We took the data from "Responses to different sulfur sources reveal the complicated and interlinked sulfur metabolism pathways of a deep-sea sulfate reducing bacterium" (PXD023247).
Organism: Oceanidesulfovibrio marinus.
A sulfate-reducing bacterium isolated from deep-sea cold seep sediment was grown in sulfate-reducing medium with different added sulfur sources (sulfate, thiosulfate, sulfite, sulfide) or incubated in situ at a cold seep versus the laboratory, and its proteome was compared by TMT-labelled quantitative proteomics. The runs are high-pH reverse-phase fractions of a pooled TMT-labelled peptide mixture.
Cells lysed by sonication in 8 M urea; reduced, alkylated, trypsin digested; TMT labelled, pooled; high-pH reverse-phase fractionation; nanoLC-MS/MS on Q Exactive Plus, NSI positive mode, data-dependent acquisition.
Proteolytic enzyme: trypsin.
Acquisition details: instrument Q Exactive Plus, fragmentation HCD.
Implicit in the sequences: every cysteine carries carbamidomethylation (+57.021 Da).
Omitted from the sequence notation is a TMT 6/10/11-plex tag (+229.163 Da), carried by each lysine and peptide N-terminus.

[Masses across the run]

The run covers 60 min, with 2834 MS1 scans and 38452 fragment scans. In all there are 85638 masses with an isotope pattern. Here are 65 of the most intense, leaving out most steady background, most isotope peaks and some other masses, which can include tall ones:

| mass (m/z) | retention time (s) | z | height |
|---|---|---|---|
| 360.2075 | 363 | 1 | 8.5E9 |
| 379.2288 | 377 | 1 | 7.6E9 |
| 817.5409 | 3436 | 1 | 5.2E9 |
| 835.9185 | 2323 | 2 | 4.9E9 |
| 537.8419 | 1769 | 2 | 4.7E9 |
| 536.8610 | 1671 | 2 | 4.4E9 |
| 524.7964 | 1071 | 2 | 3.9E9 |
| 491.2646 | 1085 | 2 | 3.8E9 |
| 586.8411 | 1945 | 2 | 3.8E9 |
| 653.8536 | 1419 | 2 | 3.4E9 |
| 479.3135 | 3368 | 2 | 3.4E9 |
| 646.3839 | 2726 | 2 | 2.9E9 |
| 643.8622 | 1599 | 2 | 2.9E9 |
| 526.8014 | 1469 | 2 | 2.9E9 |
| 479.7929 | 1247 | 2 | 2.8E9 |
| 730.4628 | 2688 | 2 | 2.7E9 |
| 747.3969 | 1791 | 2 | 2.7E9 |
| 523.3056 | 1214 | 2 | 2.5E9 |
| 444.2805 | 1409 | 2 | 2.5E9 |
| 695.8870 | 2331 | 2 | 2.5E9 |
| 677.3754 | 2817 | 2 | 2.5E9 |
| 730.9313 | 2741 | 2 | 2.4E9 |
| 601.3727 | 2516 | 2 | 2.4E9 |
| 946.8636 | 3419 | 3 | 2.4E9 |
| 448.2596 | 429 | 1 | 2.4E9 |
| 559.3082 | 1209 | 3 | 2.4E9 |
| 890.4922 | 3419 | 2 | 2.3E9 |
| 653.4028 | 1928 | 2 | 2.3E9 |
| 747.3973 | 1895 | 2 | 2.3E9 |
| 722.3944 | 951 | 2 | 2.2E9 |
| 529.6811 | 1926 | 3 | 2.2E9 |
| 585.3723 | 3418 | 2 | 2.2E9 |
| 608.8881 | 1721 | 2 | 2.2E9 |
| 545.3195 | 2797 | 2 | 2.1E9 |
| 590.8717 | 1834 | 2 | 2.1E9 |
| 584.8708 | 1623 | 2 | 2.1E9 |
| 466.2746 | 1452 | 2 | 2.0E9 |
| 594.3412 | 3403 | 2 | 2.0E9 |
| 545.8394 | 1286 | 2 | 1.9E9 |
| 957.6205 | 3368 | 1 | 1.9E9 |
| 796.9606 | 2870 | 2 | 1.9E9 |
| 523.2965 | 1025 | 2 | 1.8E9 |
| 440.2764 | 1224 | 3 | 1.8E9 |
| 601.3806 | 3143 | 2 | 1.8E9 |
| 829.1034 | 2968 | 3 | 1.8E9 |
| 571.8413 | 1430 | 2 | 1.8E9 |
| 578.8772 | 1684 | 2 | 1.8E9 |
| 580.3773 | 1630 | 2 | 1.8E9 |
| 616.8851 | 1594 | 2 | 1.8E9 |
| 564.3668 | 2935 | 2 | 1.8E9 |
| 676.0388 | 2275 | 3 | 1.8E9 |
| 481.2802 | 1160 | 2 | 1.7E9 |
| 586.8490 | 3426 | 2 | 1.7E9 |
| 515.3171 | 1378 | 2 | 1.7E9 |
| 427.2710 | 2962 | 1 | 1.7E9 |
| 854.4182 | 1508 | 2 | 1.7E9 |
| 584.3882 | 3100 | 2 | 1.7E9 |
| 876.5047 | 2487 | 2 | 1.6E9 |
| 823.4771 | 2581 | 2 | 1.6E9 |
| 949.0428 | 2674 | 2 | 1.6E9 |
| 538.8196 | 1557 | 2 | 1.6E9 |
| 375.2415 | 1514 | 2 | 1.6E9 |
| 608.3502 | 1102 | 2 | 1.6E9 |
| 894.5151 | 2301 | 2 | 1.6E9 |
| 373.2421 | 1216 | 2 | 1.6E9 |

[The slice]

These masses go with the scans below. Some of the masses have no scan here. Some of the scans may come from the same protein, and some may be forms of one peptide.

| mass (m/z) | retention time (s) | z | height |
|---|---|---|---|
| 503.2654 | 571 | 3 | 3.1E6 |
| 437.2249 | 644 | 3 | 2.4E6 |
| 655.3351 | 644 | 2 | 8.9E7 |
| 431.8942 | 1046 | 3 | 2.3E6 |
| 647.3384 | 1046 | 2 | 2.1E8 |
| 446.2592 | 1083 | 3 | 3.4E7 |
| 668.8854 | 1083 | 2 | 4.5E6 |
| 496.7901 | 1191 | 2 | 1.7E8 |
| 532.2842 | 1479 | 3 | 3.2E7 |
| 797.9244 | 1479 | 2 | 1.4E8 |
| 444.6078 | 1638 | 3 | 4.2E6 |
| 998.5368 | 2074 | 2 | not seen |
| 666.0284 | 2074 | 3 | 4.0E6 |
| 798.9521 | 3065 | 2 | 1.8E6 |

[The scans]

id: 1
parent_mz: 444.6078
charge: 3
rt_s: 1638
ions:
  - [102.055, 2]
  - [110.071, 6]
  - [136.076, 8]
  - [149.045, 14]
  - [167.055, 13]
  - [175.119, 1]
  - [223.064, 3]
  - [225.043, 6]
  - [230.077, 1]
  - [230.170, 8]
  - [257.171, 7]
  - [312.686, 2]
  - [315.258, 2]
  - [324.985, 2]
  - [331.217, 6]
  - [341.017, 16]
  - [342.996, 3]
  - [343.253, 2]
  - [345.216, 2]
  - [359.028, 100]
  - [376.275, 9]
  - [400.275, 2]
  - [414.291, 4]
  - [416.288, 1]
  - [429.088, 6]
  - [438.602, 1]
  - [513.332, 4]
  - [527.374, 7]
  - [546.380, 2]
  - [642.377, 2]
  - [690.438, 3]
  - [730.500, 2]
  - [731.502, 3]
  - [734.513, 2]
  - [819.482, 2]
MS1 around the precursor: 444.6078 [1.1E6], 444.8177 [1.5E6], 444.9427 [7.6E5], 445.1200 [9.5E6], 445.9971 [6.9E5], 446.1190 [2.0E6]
Peaks accounted for:
- y1, 376.275
- y2, 513.332
- y2 2+, 257.171
- y3, 642.377
- b1, 343.253
- b2, 414.291
- b3, 527.374
- b4, 690.438
- b5, 819.482
- y3-H2O 2+, 312.686
- a1, 315.258
- p-H2O 3+, 438.602
- imm. E, 102.055
- imm. H, 110.071
- imm. Y, 136.076
- cleaved tag, 230.170
Match: IALYEHK (prob. 99%)

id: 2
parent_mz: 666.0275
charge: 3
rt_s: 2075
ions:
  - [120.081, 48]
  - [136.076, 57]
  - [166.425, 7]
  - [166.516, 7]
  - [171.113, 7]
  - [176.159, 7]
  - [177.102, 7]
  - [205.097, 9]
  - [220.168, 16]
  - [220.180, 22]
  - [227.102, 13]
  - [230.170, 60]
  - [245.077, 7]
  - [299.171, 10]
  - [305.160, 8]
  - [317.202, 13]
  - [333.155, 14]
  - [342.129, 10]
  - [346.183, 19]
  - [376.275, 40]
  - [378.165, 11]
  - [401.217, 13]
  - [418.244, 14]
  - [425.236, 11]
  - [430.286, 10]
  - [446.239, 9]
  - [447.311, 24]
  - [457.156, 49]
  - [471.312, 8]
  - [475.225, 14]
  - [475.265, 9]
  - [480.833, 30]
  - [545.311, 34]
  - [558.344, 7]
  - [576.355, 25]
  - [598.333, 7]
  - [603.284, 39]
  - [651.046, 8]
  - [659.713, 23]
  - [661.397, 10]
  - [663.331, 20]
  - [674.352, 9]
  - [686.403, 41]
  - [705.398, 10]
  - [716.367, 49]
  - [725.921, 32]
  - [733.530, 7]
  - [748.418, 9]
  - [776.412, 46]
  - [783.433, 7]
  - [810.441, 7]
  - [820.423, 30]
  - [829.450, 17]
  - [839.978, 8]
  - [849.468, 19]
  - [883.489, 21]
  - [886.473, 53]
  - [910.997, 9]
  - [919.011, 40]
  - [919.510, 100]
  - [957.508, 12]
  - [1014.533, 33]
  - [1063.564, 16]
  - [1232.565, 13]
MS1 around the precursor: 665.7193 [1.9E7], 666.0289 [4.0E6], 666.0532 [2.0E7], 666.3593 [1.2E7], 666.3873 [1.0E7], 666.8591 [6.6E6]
Peaks accounted for:
- y1, 376.275
- y2, 447.311
- y3, 576.355
- y4, 705.398
- y5, 820.423
- b3, 471.312
- b4, 558.344
- b5, 686.403
- b6, 849.468
- b8, 1063.564
- y2-NH3, 430.286
- int(YVD), 378.165
- imm. Y, 136.076
- cleaved tag, 230.170
Match: VAASQYVDLN(deam)EEAK (prob. 99%)

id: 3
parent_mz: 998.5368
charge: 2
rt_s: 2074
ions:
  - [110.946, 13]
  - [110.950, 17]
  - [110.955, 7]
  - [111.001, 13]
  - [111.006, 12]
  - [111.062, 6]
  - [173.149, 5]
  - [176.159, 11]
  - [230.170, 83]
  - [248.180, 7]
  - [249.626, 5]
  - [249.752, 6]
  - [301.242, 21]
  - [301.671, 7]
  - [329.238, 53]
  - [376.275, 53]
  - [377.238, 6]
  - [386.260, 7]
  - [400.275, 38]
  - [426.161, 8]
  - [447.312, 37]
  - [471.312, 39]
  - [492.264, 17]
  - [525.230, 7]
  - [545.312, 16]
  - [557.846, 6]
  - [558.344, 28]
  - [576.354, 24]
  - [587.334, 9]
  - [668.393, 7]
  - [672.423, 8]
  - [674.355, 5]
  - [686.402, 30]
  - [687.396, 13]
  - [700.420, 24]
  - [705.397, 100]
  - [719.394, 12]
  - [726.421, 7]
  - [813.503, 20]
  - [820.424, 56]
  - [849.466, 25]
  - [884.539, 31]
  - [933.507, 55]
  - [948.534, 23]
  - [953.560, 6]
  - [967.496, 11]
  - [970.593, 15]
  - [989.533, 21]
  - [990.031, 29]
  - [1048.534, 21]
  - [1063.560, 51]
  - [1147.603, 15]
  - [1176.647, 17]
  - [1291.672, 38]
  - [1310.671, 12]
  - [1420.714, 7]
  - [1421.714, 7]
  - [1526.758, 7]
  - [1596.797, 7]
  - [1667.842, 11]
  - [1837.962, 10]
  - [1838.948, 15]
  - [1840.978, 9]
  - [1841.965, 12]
The same neutral mass as scan 2, at another charge and at about the same time. The peaks in common include scan 2's b5, b6, b8, y1, y2, y3, y4 and y5.
Peaks accounted for:
- y1, 376.275
- y2, 447.312
- y3, 576.354
- y4, 705.397
- y5, 820.424
- y6, 933.507
- y7, 1048.534
- y8, 1147.603
- y9, 1310.671
- y12, 1596.797
- y13, 1667.842
- b1, 329.238
- b2, 400.275
- b3, 471.312
- b4, 558.344
- b5, 686.402
- b6, 849.466
- b7, 948.534
- b8, 1063.560
- b9, 1176.647
- b10, 1291.672
- b11, 1420.714
- b5-H2O, 668.393
- a1, 301.242
- p-H2O 2+, 989.533
- cleaved tag, 230.170
- p-H2O 2+ iso1, 990.031
- b11 iso1, 1421.714
Match: VAASQYVDLN(deam)EEAK (prob. 99%)

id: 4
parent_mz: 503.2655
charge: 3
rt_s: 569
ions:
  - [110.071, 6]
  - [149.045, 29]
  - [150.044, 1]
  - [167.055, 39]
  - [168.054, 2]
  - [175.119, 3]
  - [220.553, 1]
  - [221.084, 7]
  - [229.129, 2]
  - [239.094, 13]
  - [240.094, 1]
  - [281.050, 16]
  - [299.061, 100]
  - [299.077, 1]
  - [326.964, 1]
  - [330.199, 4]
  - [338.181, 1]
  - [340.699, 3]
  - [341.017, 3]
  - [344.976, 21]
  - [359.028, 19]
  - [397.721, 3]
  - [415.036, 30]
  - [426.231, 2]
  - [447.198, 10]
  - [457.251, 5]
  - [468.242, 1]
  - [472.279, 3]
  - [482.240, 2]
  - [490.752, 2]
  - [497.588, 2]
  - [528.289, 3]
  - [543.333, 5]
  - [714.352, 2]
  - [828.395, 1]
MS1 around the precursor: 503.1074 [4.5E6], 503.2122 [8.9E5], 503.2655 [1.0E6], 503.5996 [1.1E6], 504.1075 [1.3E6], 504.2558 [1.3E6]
Peaks accounted for:
- y1, 175.119
- y5, 457.251
- y5 2+, 229.129
- y6, 528.289
- y8, 714.352
- y9, 828.395
- b3, 543.333
- b4 2+, 340.699
- b5 2+, 397.721
- b6 2+, 426.231
- b7 2+, 490.752
- b7-NH3 2+, 482.240
- p-NH3 3+, 497.588
- imm. H, 110.071
Match: LAEHNGEAPGGAR (prob. 90%)

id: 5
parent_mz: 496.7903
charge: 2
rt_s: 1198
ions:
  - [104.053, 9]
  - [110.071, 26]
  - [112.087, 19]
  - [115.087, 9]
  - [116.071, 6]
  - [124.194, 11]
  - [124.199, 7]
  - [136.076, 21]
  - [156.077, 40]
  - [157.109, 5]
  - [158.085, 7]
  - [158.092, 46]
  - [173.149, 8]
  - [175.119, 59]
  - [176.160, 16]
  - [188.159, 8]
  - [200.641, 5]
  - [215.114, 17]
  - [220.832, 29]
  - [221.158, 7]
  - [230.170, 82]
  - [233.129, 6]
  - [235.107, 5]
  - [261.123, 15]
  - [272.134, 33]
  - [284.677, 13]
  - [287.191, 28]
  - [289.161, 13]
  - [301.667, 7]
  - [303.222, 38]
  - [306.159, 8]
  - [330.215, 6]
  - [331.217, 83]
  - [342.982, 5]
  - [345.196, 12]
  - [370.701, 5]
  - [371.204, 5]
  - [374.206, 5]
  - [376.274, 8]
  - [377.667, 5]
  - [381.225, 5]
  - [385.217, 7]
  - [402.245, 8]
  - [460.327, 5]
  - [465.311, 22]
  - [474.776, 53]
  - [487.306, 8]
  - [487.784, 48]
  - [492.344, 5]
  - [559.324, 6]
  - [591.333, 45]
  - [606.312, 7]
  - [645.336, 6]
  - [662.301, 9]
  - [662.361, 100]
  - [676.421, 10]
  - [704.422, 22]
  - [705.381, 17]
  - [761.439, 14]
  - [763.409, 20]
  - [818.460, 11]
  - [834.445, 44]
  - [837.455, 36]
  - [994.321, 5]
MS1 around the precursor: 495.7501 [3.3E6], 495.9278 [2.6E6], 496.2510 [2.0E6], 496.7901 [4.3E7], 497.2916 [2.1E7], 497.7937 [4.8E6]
Peaks accounted for:
- y1, 175.119
- y3, 289.161
- y4, 402.245
- y6, 662.361
- b1, 331.217
- b3, 591.333
- b4, 704.422
- b5, 761.439
- b6, 818.460
- y1-H2O, 157.109
- y1-NH3, 158.092
- y2-NH3, 215.114
- y3-NH3, 272.134
- y4-NH3, 385.217
- y6-NH3, 645.336
- a1, 303.222
- a4, 676.421
- p-H2O 2+, 487.784
- int(PY-CO), 233.129
- int(PY), 261.123
- int(PYL), 374.206
- imm. R-NH3, 112.087
- imm. Y, 136.076
- cleaved tag, 230.170
Match: TPYLGGR (prob. 65%)

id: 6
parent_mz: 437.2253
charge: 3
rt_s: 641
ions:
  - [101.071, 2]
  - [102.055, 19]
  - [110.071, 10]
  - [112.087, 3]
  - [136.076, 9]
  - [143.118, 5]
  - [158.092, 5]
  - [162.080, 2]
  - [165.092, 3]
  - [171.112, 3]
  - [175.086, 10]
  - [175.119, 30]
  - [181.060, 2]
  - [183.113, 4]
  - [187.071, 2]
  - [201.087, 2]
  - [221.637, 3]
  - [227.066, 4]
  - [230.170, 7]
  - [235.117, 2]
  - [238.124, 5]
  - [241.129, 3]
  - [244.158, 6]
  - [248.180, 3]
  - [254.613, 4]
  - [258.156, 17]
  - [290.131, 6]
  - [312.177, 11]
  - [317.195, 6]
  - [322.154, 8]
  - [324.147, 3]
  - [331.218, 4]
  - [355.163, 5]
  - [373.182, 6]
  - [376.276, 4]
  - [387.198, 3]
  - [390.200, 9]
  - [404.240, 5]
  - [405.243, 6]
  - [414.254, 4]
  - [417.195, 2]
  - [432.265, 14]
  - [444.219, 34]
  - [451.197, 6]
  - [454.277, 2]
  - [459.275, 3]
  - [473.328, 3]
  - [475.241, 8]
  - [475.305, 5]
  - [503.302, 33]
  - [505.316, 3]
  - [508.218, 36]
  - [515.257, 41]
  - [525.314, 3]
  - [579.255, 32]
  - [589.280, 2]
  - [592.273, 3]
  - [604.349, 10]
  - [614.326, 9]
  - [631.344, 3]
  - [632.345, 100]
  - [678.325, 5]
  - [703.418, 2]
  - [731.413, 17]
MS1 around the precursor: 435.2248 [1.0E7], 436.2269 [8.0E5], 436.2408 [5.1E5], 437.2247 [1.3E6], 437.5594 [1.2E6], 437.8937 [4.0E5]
Peaks accounted for:
- y1, 175.119
- y2, 322.154
- y3, 451.197
- y4, 508.218
- y4 2+, 254.613
- y5, 579.255
- y5 2+, 290.131
- y6, 678.325
- b1, 331.218
- b2, 432.265
- b3, 503.302
- b4, 632.345
- b5, 731.413
- y1-NH3, 158.092
- y2-CH4SO, 258.156
- y3-CH4SO, 387.198
- y4-CH4SO, 444.219
- y5-CH4SO, 515.257
- y6-CH4SO, 614.326
- b2-H2O, 414.254
- a3, 475.305
- a4, 604.349
- a5, 703.418
- int(VA-CO), 143.118
- int(VA), 171.112
- int(GE), 187.071
- int(AE), 201.087
- imm. E, 102.055
- imm. R-NH3, 112.087
- cleaved tag, 230.170
Match: TTAEVAGEM(ox)R (prob. 99%)

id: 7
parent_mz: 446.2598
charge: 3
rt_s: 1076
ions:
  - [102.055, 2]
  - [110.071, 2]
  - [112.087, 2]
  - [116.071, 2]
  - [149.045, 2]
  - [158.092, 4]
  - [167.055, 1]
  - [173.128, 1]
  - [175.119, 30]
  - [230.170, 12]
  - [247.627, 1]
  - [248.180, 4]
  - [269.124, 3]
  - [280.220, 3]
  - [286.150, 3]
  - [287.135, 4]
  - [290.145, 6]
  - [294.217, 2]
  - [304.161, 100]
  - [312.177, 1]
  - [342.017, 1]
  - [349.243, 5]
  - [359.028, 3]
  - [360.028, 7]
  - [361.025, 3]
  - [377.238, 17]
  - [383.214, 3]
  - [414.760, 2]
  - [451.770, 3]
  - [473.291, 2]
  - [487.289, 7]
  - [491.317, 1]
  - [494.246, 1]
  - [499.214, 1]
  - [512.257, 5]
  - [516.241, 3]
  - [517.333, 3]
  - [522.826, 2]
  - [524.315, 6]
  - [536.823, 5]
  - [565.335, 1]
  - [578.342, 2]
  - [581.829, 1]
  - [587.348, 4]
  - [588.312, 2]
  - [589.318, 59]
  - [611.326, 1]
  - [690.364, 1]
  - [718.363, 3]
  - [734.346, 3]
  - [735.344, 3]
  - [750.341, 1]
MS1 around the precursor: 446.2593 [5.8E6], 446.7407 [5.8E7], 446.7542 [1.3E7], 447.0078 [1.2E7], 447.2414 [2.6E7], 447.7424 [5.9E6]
Peaks accounted for:
- y1, 175.119
- y2, 290.145
- y6, 750.341
- b1 2+, 294.217
- b5 2+, 524.315
- b6 2+, 581.829
- y1-NH3, 158.092
- imm. R-NH3, 112.087
- cleaved tag, 230.170
Match: KPFTDDR (prob. 90%)

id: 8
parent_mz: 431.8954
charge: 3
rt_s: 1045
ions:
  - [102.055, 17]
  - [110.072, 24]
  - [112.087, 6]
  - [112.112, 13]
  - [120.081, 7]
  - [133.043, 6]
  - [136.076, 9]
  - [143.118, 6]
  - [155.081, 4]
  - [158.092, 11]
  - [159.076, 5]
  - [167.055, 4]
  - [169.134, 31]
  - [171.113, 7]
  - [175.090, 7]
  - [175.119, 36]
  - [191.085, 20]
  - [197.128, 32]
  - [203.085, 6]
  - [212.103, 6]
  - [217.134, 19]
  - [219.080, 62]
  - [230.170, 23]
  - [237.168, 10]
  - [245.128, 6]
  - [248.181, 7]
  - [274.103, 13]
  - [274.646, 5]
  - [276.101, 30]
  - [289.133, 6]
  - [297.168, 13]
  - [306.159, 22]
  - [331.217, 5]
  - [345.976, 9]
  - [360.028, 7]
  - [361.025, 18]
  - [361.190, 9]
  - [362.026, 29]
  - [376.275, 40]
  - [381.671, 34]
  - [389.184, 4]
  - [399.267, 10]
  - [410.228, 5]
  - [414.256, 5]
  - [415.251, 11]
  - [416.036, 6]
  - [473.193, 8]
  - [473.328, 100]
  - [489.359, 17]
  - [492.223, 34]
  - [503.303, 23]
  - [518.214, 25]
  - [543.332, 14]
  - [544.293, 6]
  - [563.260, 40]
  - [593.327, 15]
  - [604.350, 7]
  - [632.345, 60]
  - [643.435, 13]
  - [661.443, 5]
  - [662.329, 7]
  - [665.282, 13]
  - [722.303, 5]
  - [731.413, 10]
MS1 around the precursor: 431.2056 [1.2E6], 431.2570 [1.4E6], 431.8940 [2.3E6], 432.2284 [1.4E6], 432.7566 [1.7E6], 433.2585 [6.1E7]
Relative to scan 6, this peptide measures about 15.99 Da lighter. Recurring here: scan 6's b1, b3, b4, b5 and y1. Moved by the same mass: that scan's y2 to 306.159, y4 to 492.223, y5 to 563.260, y6 to 662.329.
Peaks accounted for:
- y1, 175.119
- y2, 306.159
- y4, 492.223
- y5, 563.260
- y6, 662.329
- b1, 331.217
- b3, 503.303
- b4, 632.345
- b5, 731.413
- y1-NH3, 158.092
- y2-NH3, 289.133
- b2-H2O, 414.256
- a4, 604.350
- imm. E, 102.055
- imm. R-NH3, 112.087
- cleaved tag, 230.170
Match: TTAEVAGEMR (prob. 99%)

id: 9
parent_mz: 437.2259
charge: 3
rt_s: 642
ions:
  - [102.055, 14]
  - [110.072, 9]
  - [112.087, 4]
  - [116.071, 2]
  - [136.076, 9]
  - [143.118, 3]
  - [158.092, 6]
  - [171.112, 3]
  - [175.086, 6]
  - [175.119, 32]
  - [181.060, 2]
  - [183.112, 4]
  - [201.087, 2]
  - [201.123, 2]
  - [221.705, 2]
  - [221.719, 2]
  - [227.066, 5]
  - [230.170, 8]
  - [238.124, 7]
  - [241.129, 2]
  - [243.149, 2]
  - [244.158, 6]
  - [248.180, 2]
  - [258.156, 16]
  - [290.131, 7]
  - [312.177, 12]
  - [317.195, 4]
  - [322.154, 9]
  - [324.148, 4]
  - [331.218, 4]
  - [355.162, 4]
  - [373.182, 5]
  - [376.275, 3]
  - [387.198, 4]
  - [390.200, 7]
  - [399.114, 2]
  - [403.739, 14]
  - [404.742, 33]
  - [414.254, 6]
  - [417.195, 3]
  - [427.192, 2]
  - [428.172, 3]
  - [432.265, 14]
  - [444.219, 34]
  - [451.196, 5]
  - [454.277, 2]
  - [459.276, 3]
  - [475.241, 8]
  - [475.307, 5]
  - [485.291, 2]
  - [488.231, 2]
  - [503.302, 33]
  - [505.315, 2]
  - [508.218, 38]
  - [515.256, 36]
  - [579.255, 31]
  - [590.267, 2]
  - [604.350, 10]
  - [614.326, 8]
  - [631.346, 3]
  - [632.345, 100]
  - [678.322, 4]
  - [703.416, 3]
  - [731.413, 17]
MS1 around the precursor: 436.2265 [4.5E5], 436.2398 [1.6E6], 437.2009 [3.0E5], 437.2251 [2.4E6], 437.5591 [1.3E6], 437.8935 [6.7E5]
The same precursor as scan 6 and at about the same time. Shared peaks include that scan's b5, y1, y2, y3, y4, y5, y5 2+ and y6.
Peaks accounted for:
- y1, 175.119
- y2, 322.154
- y3, 451.196
- y4, 508.218
- y5, 579.255
- y5 2+, 290.131
- y6, 678.322
- b1, 331.218
- b2, 432.265
- b3, 503.302
- b4, 632.345
- b5, 731.413
- y1-NH3, 158.092
- y2-CH4SO, 258.156
- y3-CH4SO, 387.198
- y4-CH4SO, 444.219
- y5-CH4SO, 515.256
- y6-CH4SO, 614.326
- b2-H2O, 414.254
- b3-H2O, 485.291
- a3, 475.307
- a4, 604.350
- a5, 703.416
- int(VA-CO), 143.118
- int(VA), 171.112
- int(AE), 201.087
- imm. E, 102.055
- imm. R-NH3, 112.087
- cleaved tag, 230.170
Match: TTAEVAGEM(ox)R (prob. 99%)

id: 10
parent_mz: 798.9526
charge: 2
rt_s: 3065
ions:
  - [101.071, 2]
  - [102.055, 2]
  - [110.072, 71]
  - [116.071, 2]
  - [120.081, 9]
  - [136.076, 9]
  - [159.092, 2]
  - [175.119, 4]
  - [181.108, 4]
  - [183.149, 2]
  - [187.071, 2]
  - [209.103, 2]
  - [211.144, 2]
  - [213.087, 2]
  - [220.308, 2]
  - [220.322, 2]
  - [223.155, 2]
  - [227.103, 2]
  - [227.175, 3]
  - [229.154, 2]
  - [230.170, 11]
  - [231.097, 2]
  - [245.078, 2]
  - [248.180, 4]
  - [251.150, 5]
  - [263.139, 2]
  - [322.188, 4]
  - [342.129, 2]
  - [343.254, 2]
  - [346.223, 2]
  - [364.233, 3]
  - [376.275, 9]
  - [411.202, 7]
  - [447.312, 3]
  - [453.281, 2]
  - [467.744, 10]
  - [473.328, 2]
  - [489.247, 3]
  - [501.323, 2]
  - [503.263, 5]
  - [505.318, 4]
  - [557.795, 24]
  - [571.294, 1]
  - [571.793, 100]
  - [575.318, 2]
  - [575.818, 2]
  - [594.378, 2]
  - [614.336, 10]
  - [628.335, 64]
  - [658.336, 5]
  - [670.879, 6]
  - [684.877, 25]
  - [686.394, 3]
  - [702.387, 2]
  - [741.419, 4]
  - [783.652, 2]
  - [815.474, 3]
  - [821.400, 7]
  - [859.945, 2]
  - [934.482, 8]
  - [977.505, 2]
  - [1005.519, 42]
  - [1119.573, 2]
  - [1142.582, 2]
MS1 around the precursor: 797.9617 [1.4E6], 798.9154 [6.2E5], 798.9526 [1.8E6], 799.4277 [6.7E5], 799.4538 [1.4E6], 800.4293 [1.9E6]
Peaks accounted for:
- y1, 116.071
- y2, 229.154
- b4, 658.336
- b5, 821.400
- b6, 934.482
- b7, 1005.519
- b8, 1142.582
- b8 2+, 571.793
- b9 2+, 628.335
- b10 2+, 684.877
- b11 2+, 741.419
- y2-H2O, 211.144
- int(AH-CO), 181.108
- int(AH), 209.103
- int(HL-CO), 223.155
- int(LI), 227.175
- int(HL), 251.150
- int(LAH), 322.188
- int(HLI), 364.233
- imm. Q, 101.071
- imm. E, 102.055
- imm. H, 110.072
- imm. Y, 136.076
- cleaved tag, 230.170
Match: GNQEYLAHLILP (prob. 95%)

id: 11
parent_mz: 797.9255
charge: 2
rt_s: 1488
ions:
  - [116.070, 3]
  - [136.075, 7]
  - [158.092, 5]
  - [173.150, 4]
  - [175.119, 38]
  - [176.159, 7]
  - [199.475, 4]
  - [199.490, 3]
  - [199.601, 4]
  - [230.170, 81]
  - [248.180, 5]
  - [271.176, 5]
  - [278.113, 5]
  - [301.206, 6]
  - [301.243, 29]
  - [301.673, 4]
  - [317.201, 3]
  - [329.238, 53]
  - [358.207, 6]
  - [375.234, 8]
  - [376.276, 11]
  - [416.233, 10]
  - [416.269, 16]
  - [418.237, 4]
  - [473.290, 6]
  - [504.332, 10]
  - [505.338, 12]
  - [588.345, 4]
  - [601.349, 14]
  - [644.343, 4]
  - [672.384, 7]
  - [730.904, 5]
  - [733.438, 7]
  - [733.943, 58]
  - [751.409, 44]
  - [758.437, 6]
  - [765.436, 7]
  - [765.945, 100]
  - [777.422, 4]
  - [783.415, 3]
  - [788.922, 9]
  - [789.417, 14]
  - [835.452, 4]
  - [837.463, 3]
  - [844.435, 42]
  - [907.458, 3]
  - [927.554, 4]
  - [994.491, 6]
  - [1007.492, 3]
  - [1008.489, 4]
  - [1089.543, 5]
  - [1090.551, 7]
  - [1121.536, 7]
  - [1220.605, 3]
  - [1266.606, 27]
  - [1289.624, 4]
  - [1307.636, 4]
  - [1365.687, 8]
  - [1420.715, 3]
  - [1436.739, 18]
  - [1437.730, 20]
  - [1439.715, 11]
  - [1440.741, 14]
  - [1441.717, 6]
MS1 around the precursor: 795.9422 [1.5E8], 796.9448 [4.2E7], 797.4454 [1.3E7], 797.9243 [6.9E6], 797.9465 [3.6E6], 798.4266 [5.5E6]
Peaks accounted for:
- y1, 175.119
- y3, 375.234
- y5, 588.345
- y6, 751.409
- y9, 994.491
- y12, 1266.606
- b1, 329.238
- b2, 416.269
- b3, 473.290
- b4, 601.349
- b5, 672.384
- b7, 844.435
- b8, 1007.492
- b9, 1121.536
- b10, 1220.605
- b11, 1307.636
- b12, 1420.715
- y1-NH3, 158.092
- y2-NH3, 271.176
- y3-NH3, 358.207
- b11-H2O, 1289.624
- a1, 301.243
- p-H2O 2+, 788.922
- int(YN), 278.113
- imm. Y, 136.075
- cleaved tag, 230.170
- p-H2O 2+ iso1, 789.417
- b8 iso1, 1008.489
Match: VSGQAGDYNVSIR (prob. 99%)

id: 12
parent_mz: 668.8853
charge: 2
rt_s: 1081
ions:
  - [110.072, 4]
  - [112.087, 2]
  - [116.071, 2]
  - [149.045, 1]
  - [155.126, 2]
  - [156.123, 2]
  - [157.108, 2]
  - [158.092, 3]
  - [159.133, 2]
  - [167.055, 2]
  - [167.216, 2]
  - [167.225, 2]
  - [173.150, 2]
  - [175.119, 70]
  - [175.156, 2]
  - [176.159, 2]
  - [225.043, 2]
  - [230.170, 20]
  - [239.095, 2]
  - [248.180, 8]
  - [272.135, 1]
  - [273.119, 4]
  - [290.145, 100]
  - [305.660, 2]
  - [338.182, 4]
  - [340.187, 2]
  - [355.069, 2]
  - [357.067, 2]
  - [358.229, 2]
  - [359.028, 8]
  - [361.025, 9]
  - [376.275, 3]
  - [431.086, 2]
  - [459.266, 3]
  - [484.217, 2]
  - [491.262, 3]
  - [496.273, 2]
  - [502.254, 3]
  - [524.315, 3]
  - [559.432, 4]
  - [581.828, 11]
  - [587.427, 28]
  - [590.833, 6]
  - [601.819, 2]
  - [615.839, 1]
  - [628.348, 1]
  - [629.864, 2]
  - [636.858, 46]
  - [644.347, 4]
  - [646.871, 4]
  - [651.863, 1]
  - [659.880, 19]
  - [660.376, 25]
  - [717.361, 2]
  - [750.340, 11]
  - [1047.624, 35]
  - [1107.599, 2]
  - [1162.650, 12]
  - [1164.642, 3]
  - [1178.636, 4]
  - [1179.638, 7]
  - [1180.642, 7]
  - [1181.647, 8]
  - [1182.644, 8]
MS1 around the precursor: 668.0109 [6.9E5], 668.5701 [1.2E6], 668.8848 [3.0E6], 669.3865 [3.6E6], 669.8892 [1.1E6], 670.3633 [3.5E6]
Peaks accounted for:
- y1, 175.119
- y2, 290.145
- y6, 750.340
- b1, 587.427
- b5, 1047.624
- b5 2+, 524.315
- b6, 1162.650
- b6 2+, 581.828
- y1-H2O, 157.108
- y1-NH3, 158.092
- y2-H2O, 272.135
- y2-NH3, 273.119
- a1, 559.432
- p-H2O 2+, 659.880
- p-NH3 2+, 660.376
- imm. R-NH3, 112.087
- cleaved tag, 230.170
Match: KPFTDDR (prob. 45%)

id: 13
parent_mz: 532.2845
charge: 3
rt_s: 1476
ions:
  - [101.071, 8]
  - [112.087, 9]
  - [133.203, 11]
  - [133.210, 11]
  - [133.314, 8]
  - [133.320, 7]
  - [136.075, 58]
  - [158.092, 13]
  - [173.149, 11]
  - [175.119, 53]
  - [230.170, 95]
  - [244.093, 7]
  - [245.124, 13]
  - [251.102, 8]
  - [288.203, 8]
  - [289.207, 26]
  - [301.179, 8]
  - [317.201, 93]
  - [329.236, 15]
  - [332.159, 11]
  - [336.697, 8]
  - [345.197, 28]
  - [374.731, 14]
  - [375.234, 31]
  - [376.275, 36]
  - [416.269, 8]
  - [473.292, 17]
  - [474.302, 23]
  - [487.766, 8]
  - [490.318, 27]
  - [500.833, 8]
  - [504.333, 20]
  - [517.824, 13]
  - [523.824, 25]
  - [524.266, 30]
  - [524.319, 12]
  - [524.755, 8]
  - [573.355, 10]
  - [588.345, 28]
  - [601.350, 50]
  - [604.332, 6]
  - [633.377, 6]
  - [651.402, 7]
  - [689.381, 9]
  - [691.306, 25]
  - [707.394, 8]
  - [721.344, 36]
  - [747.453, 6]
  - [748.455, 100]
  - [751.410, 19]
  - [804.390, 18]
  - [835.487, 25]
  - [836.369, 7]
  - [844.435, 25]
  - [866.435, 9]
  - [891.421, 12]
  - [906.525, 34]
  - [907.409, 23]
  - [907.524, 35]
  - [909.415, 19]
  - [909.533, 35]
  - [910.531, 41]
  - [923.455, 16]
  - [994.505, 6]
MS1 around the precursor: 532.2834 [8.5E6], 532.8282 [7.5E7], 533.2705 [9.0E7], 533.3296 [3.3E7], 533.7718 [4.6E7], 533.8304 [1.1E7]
Same neutral mass as scan 11, at another charge and at about the same time. Shared peaks include that scan's b2, b3, b4, b7, y1, y3, y5 and y6.
Peaks accounted for:
- y1, 175.119
- y2, 288.203
- y3, 375.234
- y4, 474.302
- y5, 588.345
- y6, 751.410
- y7, 866.435
- y8, 923.455
- b1, 329.236
- b2, 416.269
- b3, 473.292
- b4, 601.350
- b7, 844.435
- y1-NH3, 158.092
- a4, 573.355
- int(AGD), 244.093
- imm. Q, 101.071
- imm. R-NH3, 112.087
- imm. Y, 136.075
- cleaved tag, 230.170
Match: VSGQAGDYNVSIR (prob. 99%)

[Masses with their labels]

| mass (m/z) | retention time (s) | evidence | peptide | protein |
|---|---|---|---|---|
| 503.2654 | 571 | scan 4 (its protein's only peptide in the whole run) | LAEHNGEAPGGAR | GIY-YIG nuclease family protein (A0ABX6NFL5) (rests on one peptide) |
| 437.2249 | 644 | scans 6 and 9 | TTAEVAGEM(ox)R | pgi |
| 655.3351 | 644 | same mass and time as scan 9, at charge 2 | TTAEVAGEM(ox)R | pgi |
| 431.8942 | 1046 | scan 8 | TTAEVAGEMR | pgi |
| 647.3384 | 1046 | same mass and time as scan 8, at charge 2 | TTAEVAGEMR | pgi |
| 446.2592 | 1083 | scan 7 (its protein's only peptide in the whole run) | KPFTDDR | MobA-like NTP transferase domain-containing protein (A0ABX6NL05) (rests on one peptide) |
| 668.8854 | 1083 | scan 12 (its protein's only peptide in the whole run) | KPFTDDR (only a guess) | MobA-like NTP transferase domain-containing protein (A0ABX6NL05), if the peptide is right (rests on one peptide) |
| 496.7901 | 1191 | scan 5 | TPYLGGR (uncertain) | CoB--CoM heterodisulfide reductase iron-sulfur subunit A family protein (A0A6P1ZKR0), if the peptide is right |
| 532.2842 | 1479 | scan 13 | VSGQAGDYNVSIR | CoB--CoM heterodisulfide reductase iron-sulfur subunit A family protein (A0A6P1ZKR0) |
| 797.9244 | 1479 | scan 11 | VSGQAGDYNVSIR | CoB--CoM heterodisulfide reductase iron-sulfur subunit A family protein (A0A6P1ZKR0) |
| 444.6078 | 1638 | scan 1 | IALYEHK | pgi |
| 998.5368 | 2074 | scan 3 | VAASQYVDLN(deam)EEAK | CoB--CoM heterodisulfide reductase iron-sulfur subunit A family protein (A0A6P1ZKR0) |
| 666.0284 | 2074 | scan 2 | VAASQYVDLN(deam)EEAK | CoB--CoM heterodisulfide reductase iron-sulfur subunit A family protein (A0A6P1ZKR0) |
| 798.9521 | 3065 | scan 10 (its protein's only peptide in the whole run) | GNQEYLAHLILP | TlyA family RNA methyltransferase (A0ABX6NIH5) (rests on one peptide) |

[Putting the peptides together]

- Scans 1, 6, 8 and 9: 2 peptides of Glucose-6-phosphate isomerase (pgi, A0ABX6NKC6). These scans cover residues 437-446 and 487-493 of its 552 residues.
- Scans 2, 3, 11 and 13: 2 peptides of CoB--CoM heterodisulfide reductase iron-sulfur subunit A family protein (DQK91_00235, A0A6P1ZKR0). These scans cover residues 82-94 and 159-172 of its 411 residues. Scan 5 may belong here too.